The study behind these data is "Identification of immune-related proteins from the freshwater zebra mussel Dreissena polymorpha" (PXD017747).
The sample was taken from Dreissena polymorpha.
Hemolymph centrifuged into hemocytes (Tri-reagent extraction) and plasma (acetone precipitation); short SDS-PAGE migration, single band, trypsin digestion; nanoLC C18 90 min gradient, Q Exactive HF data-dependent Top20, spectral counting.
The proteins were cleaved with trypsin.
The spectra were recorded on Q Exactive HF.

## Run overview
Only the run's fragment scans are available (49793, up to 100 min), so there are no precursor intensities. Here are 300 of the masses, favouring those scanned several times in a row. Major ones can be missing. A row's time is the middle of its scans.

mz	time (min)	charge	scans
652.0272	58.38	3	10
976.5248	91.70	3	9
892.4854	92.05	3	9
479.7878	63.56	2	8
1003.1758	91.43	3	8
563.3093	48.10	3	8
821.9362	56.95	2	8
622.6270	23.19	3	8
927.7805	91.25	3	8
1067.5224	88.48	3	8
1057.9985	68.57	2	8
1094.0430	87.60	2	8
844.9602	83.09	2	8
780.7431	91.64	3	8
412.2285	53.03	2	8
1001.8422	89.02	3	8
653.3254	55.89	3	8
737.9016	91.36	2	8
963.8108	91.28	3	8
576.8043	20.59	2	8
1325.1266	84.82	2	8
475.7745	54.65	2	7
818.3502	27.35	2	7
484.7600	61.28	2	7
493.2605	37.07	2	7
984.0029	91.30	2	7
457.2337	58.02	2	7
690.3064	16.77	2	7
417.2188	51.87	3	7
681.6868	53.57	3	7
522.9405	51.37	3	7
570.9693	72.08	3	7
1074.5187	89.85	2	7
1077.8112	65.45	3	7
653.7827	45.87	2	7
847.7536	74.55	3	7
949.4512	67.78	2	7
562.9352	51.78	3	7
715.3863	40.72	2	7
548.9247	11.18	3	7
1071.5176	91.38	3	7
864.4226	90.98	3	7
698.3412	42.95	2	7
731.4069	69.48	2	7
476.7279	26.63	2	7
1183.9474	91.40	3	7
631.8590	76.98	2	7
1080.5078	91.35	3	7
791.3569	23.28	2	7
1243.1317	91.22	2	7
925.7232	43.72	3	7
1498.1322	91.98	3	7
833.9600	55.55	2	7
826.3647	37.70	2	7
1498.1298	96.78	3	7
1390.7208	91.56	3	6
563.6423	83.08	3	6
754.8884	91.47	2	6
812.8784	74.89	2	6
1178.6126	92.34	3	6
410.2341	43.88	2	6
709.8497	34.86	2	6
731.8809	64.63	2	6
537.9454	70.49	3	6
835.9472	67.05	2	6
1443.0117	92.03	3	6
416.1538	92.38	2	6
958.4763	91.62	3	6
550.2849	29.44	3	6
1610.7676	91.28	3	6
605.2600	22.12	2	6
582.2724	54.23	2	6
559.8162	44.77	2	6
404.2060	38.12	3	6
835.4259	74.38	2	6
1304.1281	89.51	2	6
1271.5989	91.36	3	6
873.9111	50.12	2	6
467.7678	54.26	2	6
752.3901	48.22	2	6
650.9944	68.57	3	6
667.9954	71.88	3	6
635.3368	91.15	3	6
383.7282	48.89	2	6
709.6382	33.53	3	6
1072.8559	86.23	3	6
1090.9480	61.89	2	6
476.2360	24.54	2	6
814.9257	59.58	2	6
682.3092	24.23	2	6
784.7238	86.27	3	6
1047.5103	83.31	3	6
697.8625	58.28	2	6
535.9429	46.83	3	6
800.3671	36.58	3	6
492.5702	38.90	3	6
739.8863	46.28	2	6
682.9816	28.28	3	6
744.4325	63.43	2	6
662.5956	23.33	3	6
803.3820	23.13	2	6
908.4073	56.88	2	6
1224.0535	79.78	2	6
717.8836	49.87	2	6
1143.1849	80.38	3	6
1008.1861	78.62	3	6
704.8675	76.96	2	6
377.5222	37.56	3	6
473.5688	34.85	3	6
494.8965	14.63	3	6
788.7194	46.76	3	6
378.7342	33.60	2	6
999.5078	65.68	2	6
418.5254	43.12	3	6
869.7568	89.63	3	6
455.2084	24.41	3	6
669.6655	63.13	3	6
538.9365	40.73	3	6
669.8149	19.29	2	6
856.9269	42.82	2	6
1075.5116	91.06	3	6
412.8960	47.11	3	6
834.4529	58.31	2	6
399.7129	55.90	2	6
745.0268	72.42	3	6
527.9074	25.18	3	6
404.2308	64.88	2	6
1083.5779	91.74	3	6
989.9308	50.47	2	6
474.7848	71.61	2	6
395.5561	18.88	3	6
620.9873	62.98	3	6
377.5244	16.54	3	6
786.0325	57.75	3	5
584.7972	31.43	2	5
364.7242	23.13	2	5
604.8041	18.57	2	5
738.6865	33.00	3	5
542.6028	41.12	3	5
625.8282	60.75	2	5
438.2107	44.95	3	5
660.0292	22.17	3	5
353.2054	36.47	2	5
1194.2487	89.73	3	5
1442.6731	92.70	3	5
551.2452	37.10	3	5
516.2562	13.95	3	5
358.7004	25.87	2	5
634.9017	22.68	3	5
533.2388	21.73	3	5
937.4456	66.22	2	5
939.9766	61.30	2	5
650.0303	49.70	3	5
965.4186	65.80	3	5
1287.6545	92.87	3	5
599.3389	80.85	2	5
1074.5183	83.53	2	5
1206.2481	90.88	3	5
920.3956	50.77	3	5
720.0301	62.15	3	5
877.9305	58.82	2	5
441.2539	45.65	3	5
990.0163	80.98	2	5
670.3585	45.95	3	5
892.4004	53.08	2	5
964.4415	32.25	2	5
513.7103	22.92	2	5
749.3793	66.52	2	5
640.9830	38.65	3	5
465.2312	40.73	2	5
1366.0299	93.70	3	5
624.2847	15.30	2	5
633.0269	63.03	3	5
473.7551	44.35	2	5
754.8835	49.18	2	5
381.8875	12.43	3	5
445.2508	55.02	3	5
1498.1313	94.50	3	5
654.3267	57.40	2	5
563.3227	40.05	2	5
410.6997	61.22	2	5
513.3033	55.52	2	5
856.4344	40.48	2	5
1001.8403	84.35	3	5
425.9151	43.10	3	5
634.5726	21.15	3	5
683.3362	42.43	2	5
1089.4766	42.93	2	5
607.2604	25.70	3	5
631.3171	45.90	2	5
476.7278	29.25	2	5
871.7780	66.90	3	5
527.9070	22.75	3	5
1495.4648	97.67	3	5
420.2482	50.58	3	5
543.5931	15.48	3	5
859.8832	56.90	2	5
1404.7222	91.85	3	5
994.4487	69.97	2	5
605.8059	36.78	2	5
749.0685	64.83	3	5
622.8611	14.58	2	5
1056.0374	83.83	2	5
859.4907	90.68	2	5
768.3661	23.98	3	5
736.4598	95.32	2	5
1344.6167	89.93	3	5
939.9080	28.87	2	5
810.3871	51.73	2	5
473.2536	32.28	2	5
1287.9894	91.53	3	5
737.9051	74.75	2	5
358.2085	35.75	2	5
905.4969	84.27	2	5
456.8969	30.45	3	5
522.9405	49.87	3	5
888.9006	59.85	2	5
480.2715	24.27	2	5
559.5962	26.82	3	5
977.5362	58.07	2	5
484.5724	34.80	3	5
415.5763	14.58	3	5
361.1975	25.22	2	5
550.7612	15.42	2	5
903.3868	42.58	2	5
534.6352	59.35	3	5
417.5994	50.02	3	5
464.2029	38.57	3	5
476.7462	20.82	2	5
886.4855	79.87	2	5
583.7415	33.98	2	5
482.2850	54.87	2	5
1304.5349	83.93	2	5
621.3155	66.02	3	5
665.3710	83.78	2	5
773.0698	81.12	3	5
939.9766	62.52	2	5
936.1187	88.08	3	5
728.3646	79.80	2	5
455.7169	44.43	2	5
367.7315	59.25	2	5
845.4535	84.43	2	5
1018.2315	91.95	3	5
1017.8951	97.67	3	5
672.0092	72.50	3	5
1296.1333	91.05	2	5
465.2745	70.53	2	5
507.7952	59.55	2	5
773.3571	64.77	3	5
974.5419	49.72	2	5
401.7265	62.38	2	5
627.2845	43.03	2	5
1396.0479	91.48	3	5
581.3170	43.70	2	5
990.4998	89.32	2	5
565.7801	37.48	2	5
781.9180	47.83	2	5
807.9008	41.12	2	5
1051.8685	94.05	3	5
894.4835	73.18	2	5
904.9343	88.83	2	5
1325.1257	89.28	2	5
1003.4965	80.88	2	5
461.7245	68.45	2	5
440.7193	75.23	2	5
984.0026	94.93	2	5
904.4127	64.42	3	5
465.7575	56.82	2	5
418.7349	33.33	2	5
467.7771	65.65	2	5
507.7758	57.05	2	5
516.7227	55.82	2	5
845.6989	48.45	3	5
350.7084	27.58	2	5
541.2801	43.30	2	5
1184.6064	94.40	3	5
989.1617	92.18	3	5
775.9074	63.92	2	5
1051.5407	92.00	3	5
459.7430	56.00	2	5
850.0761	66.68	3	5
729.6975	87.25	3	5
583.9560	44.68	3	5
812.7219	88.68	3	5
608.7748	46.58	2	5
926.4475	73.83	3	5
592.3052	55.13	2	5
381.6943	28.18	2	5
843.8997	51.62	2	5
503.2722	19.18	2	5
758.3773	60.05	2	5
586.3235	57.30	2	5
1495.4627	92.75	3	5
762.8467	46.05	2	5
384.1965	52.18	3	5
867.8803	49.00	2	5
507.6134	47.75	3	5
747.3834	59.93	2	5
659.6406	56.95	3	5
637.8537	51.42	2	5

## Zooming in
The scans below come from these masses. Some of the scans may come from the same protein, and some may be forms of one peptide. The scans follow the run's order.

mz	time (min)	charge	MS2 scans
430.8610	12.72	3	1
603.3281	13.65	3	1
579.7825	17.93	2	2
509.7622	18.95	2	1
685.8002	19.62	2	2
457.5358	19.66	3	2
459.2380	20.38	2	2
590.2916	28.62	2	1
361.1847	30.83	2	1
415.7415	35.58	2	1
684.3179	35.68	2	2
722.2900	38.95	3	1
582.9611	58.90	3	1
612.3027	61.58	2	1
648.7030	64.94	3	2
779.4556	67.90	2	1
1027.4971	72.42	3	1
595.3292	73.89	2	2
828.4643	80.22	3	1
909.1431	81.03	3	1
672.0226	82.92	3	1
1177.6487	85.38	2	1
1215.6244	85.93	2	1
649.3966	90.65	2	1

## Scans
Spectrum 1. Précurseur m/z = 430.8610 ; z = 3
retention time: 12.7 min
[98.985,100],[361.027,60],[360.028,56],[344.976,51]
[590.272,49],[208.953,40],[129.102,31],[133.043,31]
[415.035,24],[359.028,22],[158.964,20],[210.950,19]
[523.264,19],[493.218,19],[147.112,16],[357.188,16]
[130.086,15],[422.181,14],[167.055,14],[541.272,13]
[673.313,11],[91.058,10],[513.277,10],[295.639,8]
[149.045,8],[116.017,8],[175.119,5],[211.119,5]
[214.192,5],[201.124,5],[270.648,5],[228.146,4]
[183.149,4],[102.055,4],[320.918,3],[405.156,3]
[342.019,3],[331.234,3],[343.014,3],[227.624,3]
Peaks accounted for:
  175.119 y1
  422.181 y3
  493.218 y4
  590.272 y5
  295.639 y5^2+
  228.146 b2
  357.188 b3
  227.624 b4^2+
  541.272 b5
  405.156 y3-17
  211.119 b2-17
  523.264 b5-18
  513.277 a5
  102.055 immonium E
  133.043 immonium C(cam)
Assignment: AREPSC[Carbamidomethyl]PAC[Carbamidomethyl]SR
ID confidence: very strong

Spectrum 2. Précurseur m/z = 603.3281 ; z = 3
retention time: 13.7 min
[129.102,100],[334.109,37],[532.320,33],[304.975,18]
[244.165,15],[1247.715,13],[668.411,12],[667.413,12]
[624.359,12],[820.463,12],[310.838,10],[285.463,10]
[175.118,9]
Peaks accounted for:
  244.165 y2
  667.413 y6
  532.320 y11^2+
  1247.715 y13
  624.359 y13^2+
  334.109 b3
  129.102 y1-18
Assignment: MSDVKPSPGGGKPKPTPK
ID confidence: strong

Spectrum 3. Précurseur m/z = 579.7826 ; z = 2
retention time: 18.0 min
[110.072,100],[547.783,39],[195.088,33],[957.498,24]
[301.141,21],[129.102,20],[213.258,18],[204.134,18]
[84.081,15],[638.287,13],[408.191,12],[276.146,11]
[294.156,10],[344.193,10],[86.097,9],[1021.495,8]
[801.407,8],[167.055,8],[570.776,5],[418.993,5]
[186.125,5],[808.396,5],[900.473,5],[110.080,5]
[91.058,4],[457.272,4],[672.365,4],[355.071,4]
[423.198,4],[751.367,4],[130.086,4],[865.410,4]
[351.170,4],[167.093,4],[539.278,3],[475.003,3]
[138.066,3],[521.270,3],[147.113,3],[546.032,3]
Peaks accounted for:
  147.113 y1
  204.134 y2
  351.170 y3
  408.191 y4
  521.270 y5
  865.410 y8
  1021.495 y10
  195.088 b2
  294.156 b3
  423.198 b4
  638.287 b6
  751.367 b7
  808.396 b8
  129.102 y1-18
  130.086 y1-17
  186.125 y2-18
  344.193 y4-64
  672.365 y7-64
  801.407 y8-64
  900.473 y9-64
  957.498 y10-64
  276.146 b3-18
  167.093 a2
  547.783 p-64^2+
  570.776 p-18^2+
  84.081 immonium K-17
  86.097 immonium L/I
  110.072 immonium H
Assignment: HGVETNLGM[Oxidation]GK
ID confidence: very strong

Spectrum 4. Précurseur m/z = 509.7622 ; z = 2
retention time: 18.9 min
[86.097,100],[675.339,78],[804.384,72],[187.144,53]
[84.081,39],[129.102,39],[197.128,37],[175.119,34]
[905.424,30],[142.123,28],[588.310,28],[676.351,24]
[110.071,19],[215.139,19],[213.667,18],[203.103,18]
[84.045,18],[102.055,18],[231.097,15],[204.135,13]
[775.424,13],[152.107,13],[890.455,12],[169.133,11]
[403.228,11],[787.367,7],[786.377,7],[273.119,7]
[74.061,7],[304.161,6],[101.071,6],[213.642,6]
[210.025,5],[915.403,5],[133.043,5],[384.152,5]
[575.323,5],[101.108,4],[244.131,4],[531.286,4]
Peaks accounted for:
  175.119 y1
  304.161 y2
  403.228 y3
  531.286 y4
  588.310 y5
  675.339 y6
  804.384 y7
  905.424 y8
  215.139 b2
  786.377 y7-18
  787.367 y7-17
  197.128 b2-18
  187.144 a2
  203.103 int TE-28
  231.097 int TE
  273.119 int SGQ
  74.061 immonium T
  84.045 immonium E-18
  86.097 immonium L/I
  101.071 immonium Q
  102.055 immonium E
Assignment: LTESGQVER
ID confidence: very strong

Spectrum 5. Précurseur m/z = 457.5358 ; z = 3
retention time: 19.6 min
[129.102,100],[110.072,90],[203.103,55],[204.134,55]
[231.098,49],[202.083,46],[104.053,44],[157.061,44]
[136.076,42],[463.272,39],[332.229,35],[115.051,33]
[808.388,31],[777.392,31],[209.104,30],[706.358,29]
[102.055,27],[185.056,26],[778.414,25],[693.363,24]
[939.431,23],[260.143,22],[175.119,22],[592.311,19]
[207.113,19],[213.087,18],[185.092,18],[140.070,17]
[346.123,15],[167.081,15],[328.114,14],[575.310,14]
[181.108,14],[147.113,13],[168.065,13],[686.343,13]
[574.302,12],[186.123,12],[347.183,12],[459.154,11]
Peaks accounted for:
  147.113 y1
  204.134 y2
  332.229 y3
  463.272 y4
  592.311 y5
  693.363 y6
  347.183 y6^2+
  808.388 y7
  939.431 y8
  202.083 b2
  129.102 y1-18
  186.123 y2-18
  574.302 y5-18
  185.056 b2-17
  328.114 int DTE-18
  346.123 int DTE
  102.055 immonium E
  104.053 immonium M
Assignment: SNTEMDTEMKGK
ID confidence: very strong

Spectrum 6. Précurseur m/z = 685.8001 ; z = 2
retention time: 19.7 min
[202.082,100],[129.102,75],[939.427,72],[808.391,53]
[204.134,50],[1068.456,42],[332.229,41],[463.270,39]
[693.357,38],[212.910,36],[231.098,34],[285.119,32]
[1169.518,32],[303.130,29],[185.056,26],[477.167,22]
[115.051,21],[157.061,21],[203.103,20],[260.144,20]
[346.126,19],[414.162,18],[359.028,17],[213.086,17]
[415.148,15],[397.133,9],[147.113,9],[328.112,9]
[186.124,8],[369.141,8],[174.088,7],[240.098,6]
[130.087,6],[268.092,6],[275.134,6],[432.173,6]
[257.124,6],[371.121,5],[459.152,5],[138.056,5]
Same neutral mass as scan 5, at another charge and at about the same time. Recurring here: that scan's b2, y1, y2, y3, y4, y6, y7 and y8.
Peaks accounted for:
  147.113 y1
  204.134 y2
  332.229 y3
  463.270 y4
  693.357 y6
  808.391 y7
  939.427 y8
  1169.518 y10
  202.082 b2
  303.130 b3
  432.173 b4
  129.102 y1-18
  130.087 y1-17
  186.124 y2-18
  185.056 b2-17
  285.119 b3-18
  414.162 b4-18
  415.148 b4-17
  174.088 a2
  275.134 a3
  203.103 int TE-28
  213.086 int TE-18
  231.098 int TE
  260.144 int MK
  328.112 int DTE-18
  346.126 int DTE
  477.167 int TEMD
Assignment: SNTEMDTEMKGK
ID confidence: very strong

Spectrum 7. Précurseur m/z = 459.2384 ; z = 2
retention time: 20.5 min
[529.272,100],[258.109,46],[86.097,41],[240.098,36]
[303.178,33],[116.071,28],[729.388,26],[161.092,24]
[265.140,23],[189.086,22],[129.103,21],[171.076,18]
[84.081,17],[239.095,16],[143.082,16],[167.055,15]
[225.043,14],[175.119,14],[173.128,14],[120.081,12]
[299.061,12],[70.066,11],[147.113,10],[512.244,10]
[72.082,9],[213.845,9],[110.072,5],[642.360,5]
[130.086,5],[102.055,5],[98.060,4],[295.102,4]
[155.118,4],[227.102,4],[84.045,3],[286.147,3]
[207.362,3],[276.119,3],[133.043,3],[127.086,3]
Peaks accounted for:
  175.119 y1
  303.178 y2
  529.272 y4
  265.140 y4^2+
  642.360 y5
  729.388 y6
  189.086 b2
  276.119 b3
  512.244 y4-17
  171.076 b2-18
  258.109 b3-18
  161.092 a2
  227.102 int PE
  70.066 immonium P
  84.045 immonium E-18
  86.097 immonium L/I
  102.055 immonium E
Assignment: STSIPEQR
ID confidence: very strong

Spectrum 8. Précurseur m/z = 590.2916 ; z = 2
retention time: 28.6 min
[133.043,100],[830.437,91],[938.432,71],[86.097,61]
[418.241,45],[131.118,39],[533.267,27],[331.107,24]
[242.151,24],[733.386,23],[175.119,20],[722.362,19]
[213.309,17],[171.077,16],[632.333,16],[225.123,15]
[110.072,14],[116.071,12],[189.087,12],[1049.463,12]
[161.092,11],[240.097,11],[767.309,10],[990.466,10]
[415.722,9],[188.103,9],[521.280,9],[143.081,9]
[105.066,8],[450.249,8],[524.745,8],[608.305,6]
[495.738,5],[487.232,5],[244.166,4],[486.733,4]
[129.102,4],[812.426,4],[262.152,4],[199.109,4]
Peaks accounted for:
  175.119 y1
  450.249 y3
  521.280 y4
  608.305 y5
  722.362 y6
  938.432 y8
  242.151 b2
  1049.463 y9-17
  524.745 y9-18^2+
  225.123 b2-17
  86.097 immonium L/I
Assignment: LQSENSAFQR
ID confidence: very strong
Another precursor seems to contribute: STC[Carbamidomethyl]PTVDGVSR, charge 2, m/z 589.78; its peaks: b2 189.087, y2 262.152, y4 418.241, y5 533.267, y6 632.333, y7 733.386, y8 830.437, y9 990.466

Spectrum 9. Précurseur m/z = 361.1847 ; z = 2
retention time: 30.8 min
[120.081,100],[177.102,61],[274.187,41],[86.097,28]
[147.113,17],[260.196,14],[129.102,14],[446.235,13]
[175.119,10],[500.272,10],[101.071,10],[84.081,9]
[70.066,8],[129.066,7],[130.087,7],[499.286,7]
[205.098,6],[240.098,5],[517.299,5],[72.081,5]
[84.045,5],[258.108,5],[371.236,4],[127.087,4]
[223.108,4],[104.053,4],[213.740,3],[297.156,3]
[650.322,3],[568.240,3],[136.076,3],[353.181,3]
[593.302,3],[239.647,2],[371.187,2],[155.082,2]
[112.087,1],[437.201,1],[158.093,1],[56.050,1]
Peaks accounted for:
  175.119 y1
  274.187 y2
  446.235 y4
  593.302 y5
  297.156 y5^2+
  650.322 y6
  129.066 b2
  158.093 y1-17
  101.071 a2
  177.102 int GF-28
  205.098 int GF
  72.081 immonium V
  112.087 immonium R-17
  120.081 immonium F
Assignment: AGFGDVR
ID confidence: very strong

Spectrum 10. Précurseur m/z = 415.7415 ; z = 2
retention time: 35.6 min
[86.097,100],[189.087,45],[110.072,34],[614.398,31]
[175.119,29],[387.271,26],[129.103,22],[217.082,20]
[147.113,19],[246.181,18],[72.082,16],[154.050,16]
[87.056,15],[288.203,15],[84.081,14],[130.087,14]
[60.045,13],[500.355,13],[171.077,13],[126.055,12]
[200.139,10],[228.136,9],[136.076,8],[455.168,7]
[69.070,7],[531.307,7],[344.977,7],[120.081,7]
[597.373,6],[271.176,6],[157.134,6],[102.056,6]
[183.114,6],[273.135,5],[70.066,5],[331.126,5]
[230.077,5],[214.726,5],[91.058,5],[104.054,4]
Peaks accounted for:
  175.119 y1
  288.203 y2
  387.271 y3
  500.355 y4
  614.398 y5
  217.082 b2
  331.126 b3
  271.176 y2-17
  597.373 y5-17
  60.045 a1
  189.087 a2
  200.139 int NI-28
  228.136 int NI
  72.082 immonium V
  86.097 immonium L/I
  87.056 immonium N
  102.056 immonium E
Assignment: SENIVLR
ID confidence: very strong

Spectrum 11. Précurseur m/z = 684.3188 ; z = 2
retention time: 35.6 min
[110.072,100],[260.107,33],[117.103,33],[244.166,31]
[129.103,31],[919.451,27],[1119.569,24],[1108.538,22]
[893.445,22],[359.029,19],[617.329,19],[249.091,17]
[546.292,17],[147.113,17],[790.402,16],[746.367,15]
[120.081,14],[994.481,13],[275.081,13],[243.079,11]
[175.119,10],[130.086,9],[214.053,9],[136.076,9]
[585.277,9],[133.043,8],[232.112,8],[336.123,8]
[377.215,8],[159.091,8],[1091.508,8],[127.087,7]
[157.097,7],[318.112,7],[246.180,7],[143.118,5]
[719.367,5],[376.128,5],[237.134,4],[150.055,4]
Peaks accounted for:
  147.113 y1
  246.180 y2
  546.292 y5
  617.329 y6
  746.367 y7
  893.445 y8
  994.481 y9
  1108.538 y10
  260.107 b2
  129.103 y1-18
  130.086 y1-17
  1091.508 y10-17
  232.112 a2
  376.128 int C[Carbamidomethyl]NT
  120.081 immonium F
  133.043 immonium C(cam)
Assignment: VC[Carbamidomethyl]NTFEAGNEVK
ID confidence: very strong

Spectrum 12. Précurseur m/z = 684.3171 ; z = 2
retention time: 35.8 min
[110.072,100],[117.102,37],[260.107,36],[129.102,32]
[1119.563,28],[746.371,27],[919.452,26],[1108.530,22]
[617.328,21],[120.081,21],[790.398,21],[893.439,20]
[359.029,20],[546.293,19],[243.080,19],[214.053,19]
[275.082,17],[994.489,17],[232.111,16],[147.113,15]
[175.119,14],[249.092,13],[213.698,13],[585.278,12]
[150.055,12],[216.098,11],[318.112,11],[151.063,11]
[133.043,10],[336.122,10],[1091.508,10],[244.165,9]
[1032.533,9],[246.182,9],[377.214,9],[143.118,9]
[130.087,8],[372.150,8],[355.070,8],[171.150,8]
Same precursor as scan 11 and at about the same time. The peaks in common include scan 11's y1, y2, y5, y6, y7, y8, y9 and y10.
Peaks accounted for:
  147.113 y1
  246.182 y2
  546.293 y5
  617.328 y6
  746.371 y7
  893.439 y8
  994.489 y9
  1108.530 y10
  260.107 b2
  129.102 y1-18
  130.087 y1-17
  1091.508 y10-17
  232.111 a2
  372.150 int EAGN
  120.081 immonium F
  133.043 immonium C(cam)
Assignment: VC[Carbamidomethyl]NTFEAGNEVK
ID confidence: very strong

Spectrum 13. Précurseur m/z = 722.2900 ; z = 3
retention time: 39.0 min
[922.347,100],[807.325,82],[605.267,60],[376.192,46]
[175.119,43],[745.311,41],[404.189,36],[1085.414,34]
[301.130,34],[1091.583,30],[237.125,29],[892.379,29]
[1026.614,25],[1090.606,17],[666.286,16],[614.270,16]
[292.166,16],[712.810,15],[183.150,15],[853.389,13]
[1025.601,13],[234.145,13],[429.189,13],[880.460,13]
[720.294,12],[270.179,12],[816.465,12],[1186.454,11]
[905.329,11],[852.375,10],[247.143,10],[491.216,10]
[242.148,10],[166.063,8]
Peaks accounted for:
  175.119 y1
  376.192 y3
  491.216 y4
  605.267 y5
  720.294 y6
  807.325 y7
  922.347 y8
  1085.414 y9
  1186.454 y10
  301.130 b2
  429.189 b3
  614.270 b5
  745.311 b6
  892.379 b7
  905.329 y8-17
Assignment: YHQGQMFSTYDSDNDSNR
ID confidence: very strong

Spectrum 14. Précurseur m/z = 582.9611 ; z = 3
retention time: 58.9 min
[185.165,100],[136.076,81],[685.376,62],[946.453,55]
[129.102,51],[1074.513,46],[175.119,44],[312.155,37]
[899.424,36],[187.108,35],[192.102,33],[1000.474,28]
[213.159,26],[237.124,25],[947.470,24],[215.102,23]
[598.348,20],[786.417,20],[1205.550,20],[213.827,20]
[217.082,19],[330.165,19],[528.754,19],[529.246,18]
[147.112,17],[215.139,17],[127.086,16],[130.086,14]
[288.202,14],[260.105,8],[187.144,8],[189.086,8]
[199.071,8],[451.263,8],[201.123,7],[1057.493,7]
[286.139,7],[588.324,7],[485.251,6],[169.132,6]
Peaks accounted for:
  175.119 y1
  288.202 y2
  451.263 y3
  588.324 y4
  685.376 y5
  786.417 y6
  946.453 y7
  1074.513 y8
  1205.550 y9
  213.159 b2
  1057.493 y8-17
  528.754 y8-18^2+
  529.246 y8-17^2+
  185.165 a2
  187.108 int VD-28
  187.144 int TL-28
  189.086 int DT-28
  199.071 int DT-18
  215.102 int VD
  215.139 int TL
  217.082 int DT
  260.105 int MQ
  312.155 int DTL-18
  330.165 int DTL
  136.076 immonium Y
Assignment: LVDTLMQC[Carbamidomethyl]TPHYIR
ID confidence: very strong

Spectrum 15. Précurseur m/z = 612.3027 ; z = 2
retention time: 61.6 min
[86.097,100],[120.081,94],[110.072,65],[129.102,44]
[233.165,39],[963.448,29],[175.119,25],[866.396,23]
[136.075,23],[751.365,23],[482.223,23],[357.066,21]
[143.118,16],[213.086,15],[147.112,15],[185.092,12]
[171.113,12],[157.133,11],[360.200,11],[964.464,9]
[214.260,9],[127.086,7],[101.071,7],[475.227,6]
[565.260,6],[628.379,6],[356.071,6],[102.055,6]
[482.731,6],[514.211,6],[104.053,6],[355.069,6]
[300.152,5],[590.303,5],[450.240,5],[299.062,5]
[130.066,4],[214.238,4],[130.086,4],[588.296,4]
Peaks accounted for:
  147.112 y1
  450.240 y4
  565.260 y5
  751.365 y7
  866.396 y8
  963.448 y9
  482.223 y9^2+
  129.102 y1-18
  130.086 y1-17
  233.165 a2
  185.092 int PD-28
  213.086 int PD
  514.211 int PDSVD
  86.097 immonium L/I
  104.053 immonium M
  120.081 immonium F
Assignment: LFPDSVDAMTK
ID confidence: very strong

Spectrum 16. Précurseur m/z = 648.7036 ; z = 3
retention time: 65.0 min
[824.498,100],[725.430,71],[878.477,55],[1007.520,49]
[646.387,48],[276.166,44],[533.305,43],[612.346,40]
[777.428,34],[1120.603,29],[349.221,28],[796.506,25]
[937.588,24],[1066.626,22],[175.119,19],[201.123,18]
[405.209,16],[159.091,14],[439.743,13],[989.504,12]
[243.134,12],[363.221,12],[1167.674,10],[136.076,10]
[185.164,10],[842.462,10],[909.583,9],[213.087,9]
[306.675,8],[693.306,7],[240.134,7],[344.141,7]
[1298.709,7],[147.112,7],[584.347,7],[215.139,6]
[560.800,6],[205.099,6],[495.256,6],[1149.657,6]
Peaks accounted for:
  175.119 y1
  276.166 y2
  405.209 y3
  533.305 y4
  646.387 y5
  777.428 y6
  878.477 y7
  439.743 y7^2+
  1007.520 y8
  1120.603 y9
  560.800 y9^2+
  612.346 b5
  306.675 b5^2+
  725.430 b6
  363.221 b6^2+
  824.498 b7
  937.588 b8
  1066.626 b9
  1167.674 b10
  1298.709 b11
  989.504 y8-18
  495.256 y8-18^2+
  1149.657 b10-18
  185.164 a2
  584.347 a5
  796.506 a7
  909.583 a8
  215.139 int EL-28
  243.134 int EL
Assignment: VLRNELVIETMLKETR
ID confidence: very strong

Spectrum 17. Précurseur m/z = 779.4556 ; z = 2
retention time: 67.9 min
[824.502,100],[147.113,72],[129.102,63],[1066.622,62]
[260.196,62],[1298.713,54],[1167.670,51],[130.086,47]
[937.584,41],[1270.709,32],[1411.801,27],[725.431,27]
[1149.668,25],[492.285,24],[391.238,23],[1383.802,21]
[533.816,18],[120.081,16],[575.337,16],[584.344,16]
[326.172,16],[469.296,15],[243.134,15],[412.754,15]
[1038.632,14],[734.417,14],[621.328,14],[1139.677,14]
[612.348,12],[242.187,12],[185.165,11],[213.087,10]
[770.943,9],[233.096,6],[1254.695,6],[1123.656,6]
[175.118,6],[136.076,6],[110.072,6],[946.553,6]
Compared with scan 16, this peptide measures about 386.19 Da lighter. The peaks in common include scan 16's b5, b6, b7, b8, b9, b10 and b11. Moved by the same mass: that scan's y4 to 147.113 (y1 here), y5 to 260.196 (y2 here), y6 to 391.238 (y3 here), y7 to 492.285 (y4 here), y8 to 621.328 (y5 here).
Peaks accounted for:
  147.113 y1
  260.196 y2
  391.238 y3
  492.285 y4
  621.328 y5
  734.417 y6
  946.553 y8
  612.348 b5
  725.431 b6
  824.502 b7
  412.754 b7^2+
  937.584 b8
  469.296 b8^2+
  1066.622 b9
  533.816 b9^2+
  1167.670 b10
  584.344 b10^2+
  1298.713 b11
  1411.801 b12
  129.102 y1-18
  130.086 y1-17
  242.187 y2-18
  1149.668 b10-18
  575.337 b10-18^2+
  185.165 a2
  1038.632 a9
  1139.677 a10
  1383.802 a12
  770.943 p-17^2+
  233.096 int TM
  243.134 int EL
Assignment: VLRNELVIETMLK
ID confidence: strong

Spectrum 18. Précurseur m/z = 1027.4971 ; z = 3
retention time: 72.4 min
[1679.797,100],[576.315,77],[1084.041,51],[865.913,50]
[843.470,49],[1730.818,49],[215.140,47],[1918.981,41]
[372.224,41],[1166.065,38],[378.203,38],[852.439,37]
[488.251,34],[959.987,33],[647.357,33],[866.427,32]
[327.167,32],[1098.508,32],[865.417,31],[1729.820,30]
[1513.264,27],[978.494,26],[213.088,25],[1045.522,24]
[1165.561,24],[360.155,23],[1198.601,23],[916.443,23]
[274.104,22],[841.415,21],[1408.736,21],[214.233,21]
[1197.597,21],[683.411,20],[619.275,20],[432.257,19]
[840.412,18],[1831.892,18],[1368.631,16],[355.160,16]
Peaks accounted for:
  432.257 y3
  1098.508 y8
  1679.797 y14
  840.412 y14^2+
  1084.041 y18^2+
  1165.561 y19^2+
  274.104 b3
  355.160 b4-18
  619.275 b6-18
  360.155 int PDF
  378.203 int YTI
  488.251 int PDFK
  1166.065 y19^2+ iso1
Assignment: ESGVYTIYPDFKPSGLQVYC[Carbamidomethyl]EVDREK isolated at M+1
ID confidence: weak

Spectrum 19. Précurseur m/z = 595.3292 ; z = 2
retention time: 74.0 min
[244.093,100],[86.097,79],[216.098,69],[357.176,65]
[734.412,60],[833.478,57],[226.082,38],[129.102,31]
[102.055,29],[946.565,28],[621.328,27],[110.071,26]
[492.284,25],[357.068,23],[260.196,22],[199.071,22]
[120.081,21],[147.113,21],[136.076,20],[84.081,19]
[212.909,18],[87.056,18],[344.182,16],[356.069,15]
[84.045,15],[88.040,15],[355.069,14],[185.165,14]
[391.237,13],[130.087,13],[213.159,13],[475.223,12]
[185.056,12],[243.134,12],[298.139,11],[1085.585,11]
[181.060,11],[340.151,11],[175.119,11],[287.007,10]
Compared with scan 17, the neutral mass is about 368.25 Da lighter. Recurring here: that scan's y1, y2, y3, y4, y5, y6 and y8. Shifted by that mass: that scan's b5 to 244.093 (b2 here), b6 to 357.176 (b3 here).
Peaks accounted for:
  147.113 y1
  260.196 y2
  391.237 y3
  492.284 y4
  621.328 y5
  734.412 y6
  833.478 y7
  946.565 y8
  244.093 b2
  357.176 b3
  129.102 y1-18
  130.087 y1-17
  226.082 b2-18
  340.151 b3-17
  87.056 a1
  216.098 a2
  185.165 int LV-28
  213.159 int LV
  243.134 int EL
  344.182 int IET
  475.223 int IETM
  84.045 immonium E-18
  84.081 immonium K-17
  86.097 immonium L/I
  102.055 immonium E
Assignment: NELVIETMLK
ID confidence: very strong

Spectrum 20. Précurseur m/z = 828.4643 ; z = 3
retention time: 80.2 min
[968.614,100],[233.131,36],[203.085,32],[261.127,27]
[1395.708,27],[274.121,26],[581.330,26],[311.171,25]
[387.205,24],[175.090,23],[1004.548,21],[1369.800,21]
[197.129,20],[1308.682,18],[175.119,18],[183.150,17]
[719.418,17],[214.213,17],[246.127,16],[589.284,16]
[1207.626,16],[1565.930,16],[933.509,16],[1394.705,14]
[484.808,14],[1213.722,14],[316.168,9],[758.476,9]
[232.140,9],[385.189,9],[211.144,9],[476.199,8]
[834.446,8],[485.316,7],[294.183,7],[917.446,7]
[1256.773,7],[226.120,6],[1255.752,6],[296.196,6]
Peaks accounted for:
  758.476 y7
  968.614 y9
  484.808 y9^2+
  1255.752 y12
  1369.800 y13
  1565.930 y15
  203.085 b2
  316.168 b3
  476.199 b4
  589.284 b5
  917.446 b8
  175.090 a2
  311.171 int NPV
  387.205 int IC[Carbamidomethyl]I
  581.330 int PIAAEV
Assignment: AMIC[Carbamidomethyl]IITNPVNSTVPIAAEVLKK isolated at M+1
ID confidence: strong

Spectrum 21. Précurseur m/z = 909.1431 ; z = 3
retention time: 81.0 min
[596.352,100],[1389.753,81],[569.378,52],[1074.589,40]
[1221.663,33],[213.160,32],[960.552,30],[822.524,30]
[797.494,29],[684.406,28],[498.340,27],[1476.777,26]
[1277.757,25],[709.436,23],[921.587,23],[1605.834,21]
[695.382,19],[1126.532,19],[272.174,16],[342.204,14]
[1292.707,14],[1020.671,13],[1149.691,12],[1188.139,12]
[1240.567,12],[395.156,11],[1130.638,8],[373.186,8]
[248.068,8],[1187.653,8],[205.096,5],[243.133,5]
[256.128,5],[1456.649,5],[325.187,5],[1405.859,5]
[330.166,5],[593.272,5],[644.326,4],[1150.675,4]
Peaks accounted for:
  272.174 y2
  596.352 y6
  709.436 y7
  822.524 y8
  921.587 y9
  1020.671 y10
  1149.691 y11
  1277.757 y13
  1405.859 y14
  1187.653 y23^2+
  205.096 b2
  325.187 int PAGV
Assignment: GFM[Oxidation]GPNQLADC[Carbamidomethyl]LKGAEVVLIPAGVPR
ID confidence: strong

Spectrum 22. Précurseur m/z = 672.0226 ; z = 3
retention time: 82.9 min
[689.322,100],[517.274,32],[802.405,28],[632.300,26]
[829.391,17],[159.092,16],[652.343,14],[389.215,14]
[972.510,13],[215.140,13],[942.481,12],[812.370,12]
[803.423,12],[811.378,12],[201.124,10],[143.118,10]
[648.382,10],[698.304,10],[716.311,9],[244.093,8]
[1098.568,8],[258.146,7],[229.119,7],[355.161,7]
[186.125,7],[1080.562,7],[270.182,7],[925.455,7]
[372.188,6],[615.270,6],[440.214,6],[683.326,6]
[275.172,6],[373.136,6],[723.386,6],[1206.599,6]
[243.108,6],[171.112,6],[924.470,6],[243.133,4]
Peaks accounted for: no assignments
Assignment: no confident match

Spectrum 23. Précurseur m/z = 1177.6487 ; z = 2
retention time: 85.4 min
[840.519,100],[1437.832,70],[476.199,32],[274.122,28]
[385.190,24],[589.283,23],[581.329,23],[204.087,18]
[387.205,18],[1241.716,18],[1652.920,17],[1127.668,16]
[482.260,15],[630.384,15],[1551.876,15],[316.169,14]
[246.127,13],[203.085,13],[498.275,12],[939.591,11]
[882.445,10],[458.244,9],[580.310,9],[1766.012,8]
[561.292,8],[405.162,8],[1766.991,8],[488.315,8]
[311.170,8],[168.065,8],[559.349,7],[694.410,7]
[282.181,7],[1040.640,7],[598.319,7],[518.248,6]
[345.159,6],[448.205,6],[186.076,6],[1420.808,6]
Peaks accounted for:
  488.315 y4
  559.349 y5
  630.384 y6
  840.519 y8
  939.591 y9
  1040.640 y10
  1127.668 y11
  1241.716 y12
  1437.832 y14
  1551.876 y15
  1652.920 y16
  1766.012 y17
  203.085 b2
  316.169 b3
  476.199 b4
  589.283 b5
  1420.808 y14-17
  448.205 a4
  561.292 a5
  246.127 int IC[Carbamidomethyl]-28
  274.122 int IC[Carbamidomethyl]
  282.181 int PIA
  311.170 int NPV
  387.205 int IC[Carbamidomethyl]I
  405.162 int MIC[Carbamidomethyl]
  482.260 int PIAAE
  518.248 int MIC[Carbamidomethyl]I
  581.329 int PIAAEV
  598.319 int PVNSTV
Assignment: AMIC[Carbamidomethyl]IITNPVNSTVPIAAEVLK
ID confidence: very strong

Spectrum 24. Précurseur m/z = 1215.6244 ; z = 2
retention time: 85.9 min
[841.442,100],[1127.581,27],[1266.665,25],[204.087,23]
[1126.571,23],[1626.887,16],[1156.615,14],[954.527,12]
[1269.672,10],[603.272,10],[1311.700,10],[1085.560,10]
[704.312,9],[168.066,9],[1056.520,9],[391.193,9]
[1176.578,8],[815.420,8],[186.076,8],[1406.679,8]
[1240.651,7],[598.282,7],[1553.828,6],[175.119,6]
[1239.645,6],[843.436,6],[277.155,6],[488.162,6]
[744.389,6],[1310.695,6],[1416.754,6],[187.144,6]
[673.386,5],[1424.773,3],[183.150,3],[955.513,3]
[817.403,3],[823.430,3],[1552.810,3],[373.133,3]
Peaks accounted for:
  744.389 y7
  841.442 y8
  954.527 y9
  1085.560 y10
  1156.615 y11
  1269.672 y12
  1416.754 y13
  1626.887 y15
  823.430 y8-18
  187.144 a2
  373.133 int DEGA
  598.282 int PPNTTS
Assignment: TIDEGADTPLFLAMLPPNTTSPK isolated at M+1
ID confidence: strong

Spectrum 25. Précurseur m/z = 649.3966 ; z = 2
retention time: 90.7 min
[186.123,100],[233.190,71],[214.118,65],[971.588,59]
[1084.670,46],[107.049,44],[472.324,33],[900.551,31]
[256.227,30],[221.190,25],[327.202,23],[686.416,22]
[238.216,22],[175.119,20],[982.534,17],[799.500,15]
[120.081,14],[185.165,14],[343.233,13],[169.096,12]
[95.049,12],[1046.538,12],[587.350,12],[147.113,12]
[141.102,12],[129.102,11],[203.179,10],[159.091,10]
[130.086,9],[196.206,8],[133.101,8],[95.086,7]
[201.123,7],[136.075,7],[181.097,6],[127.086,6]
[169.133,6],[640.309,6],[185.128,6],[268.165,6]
Peaks accounted for:
  175.119 y1
  472.324 y4
  587.350 y5
  686.416 y6
  799.500 y7
  900.551 y8
  971.588 y9
  1084.670 y10
  214.118 b2
  327.202 b3
  186.123 a2
  185.128 int IA
Assignment: NVIATLVDALIR
ID confidence: very strong

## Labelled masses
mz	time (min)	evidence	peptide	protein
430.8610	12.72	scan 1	AREPSC[Carbamidomethyl]PAC[Carbamidomethyl]SR	a variant or close relative of Uncharacterized protein (A0A9D4JFD3)
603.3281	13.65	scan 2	MSDVKPSPGGGKPKPTPK	Uncharacterized protein (A0A9D4KJ51)
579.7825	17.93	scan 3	HGVETNLGM[Oxidation]GK	Malate dehydrogenase (A0A9D4S426)
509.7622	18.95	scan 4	LTESGQVER	Fibrinogen C-terminal domain-containing protein (A0A9D4F7Y5)
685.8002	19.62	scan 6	SNTEMDTEMKGK	Uncharacterized protein (A0A9D4JFD3)
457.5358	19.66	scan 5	SNTEMDTEMKGK	Uncharacterized protein (A0A9D4JFD3)
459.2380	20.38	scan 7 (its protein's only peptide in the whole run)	STSIPEQR	Uncharacterized protein (A0A9D3YD56) (rests on one peptide)
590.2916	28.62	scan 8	LQSENSAFQR	Fibrinogen C-terminal domain-containing protein (A0A9D4EXU6)
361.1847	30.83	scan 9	AGFGDVR	Fibrinogen C-terminal domain-containing protein (A0A9D4EXU6)
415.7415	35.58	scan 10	SENIVLR	Fibrinogen C-terminal domain-containing protein (A0A9D4F7Y5)
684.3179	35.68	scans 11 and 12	VC[Carbamidomethyl]NTFEAGNEVK	Fibrinogen C-terminal domain-containing protein (A0A9D4EXU6)
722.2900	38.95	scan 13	YHQGQMFSTYDSDNDSNR	Fibrinogen C-terminal domain-containing protein (A0A9D4EXU6)
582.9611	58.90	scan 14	LVDTLMQC[Carbamidomethyl]TPHYIR	Uncharacterized protein (A0A9D4KJ51)
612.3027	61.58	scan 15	LFPDSVDAMTK	Uncharacterized protein (A0A9D4KJ51)
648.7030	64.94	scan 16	VLRNELVIETMLKETR	Uncharacterized protein (A0A9D4JFD3)
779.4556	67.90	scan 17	VLRNELVIETMLK	Uncharacterized protein (A0A9D4JFD3)
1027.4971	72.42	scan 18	ESGVYTIYPDFKPSGLQVYC[Carbamidomethyl]EVDREK isolated at M+1 (uncertain)	Fibrinogen C-terminal domain-containing protein (A0A9D4EXU6), if the peptide is right
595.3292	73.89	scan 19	NELVIETMLK	Uncharacterized protein (A0A9D4JFD3)
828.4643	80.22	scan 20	AMIC[Carbamidomethyl]IITNPVNSTVPIAAEVLKK isolated at M+1	Malate dehydrogenase (A0A9D4S426)
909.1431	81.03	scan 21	GFM[Oxidation]GPNQLADC[Carbamidomethyl]LKGAEVVLIPAGVPR	Malate dehydrogenase (A0A9D4S426)
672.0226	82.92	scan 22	unlabelled	-
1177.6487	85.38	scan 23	AMIC[Carbamidomethyl]IITNPVNSTVPIAAEVLK	Malate dehydrogenase (A0A9D4S426)
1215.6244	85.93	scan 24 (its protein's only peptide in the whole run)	TIDEGADTPLFLAMLPPNTTSPK isolated at M+1	carbonyl reductase (NADPH) (A0A9D4IHA9) (rests on one peptide)
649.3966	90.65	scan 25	NVIATLVDALIR	Fibrinogen C-terminal domain-containing protein (A0A9D4EXU6)

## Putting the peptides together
- Scans 1, 5, 6, 16, 17 and 19: 5 peptides of Uncharacterized protein (DPMN_138175, A0A9D4JFD3) or of its close relatives.
- Scans 2, 14 and 15: 3 peptides of Uncharacterized protein (DPMN_114026, A0A9D4KJ51). These scans cover residues 521-531, 548-561 and 1008-1025 of its 1085 residues.
- Scans 3, 20, 21 and 23: 4 peptides of Malate dehydrogenase (DPMN_015917, A0A9D4S426). These scans cover residues 79-104, 135-157 and 297-307 of its 337 residues.
- Scans 4 and 10: 2 peptides of Fibrinogen C-terminal domain-containing protein (DPMN_145215, A0A9D4F7Y5). These scans cover residues 101-109 and 144-150 of its 488 residues.
- Scans 8, 9, 11, 12, 13 and 25: 5 peptides of Fibrinogen C-terminal domain-containing protein (DPMN_165562, A0A9D4EXU6). These scans cover residues 54-65, 178-199, 259-265 and 331-348 of its 406 residues. Scan 18 may belong here too.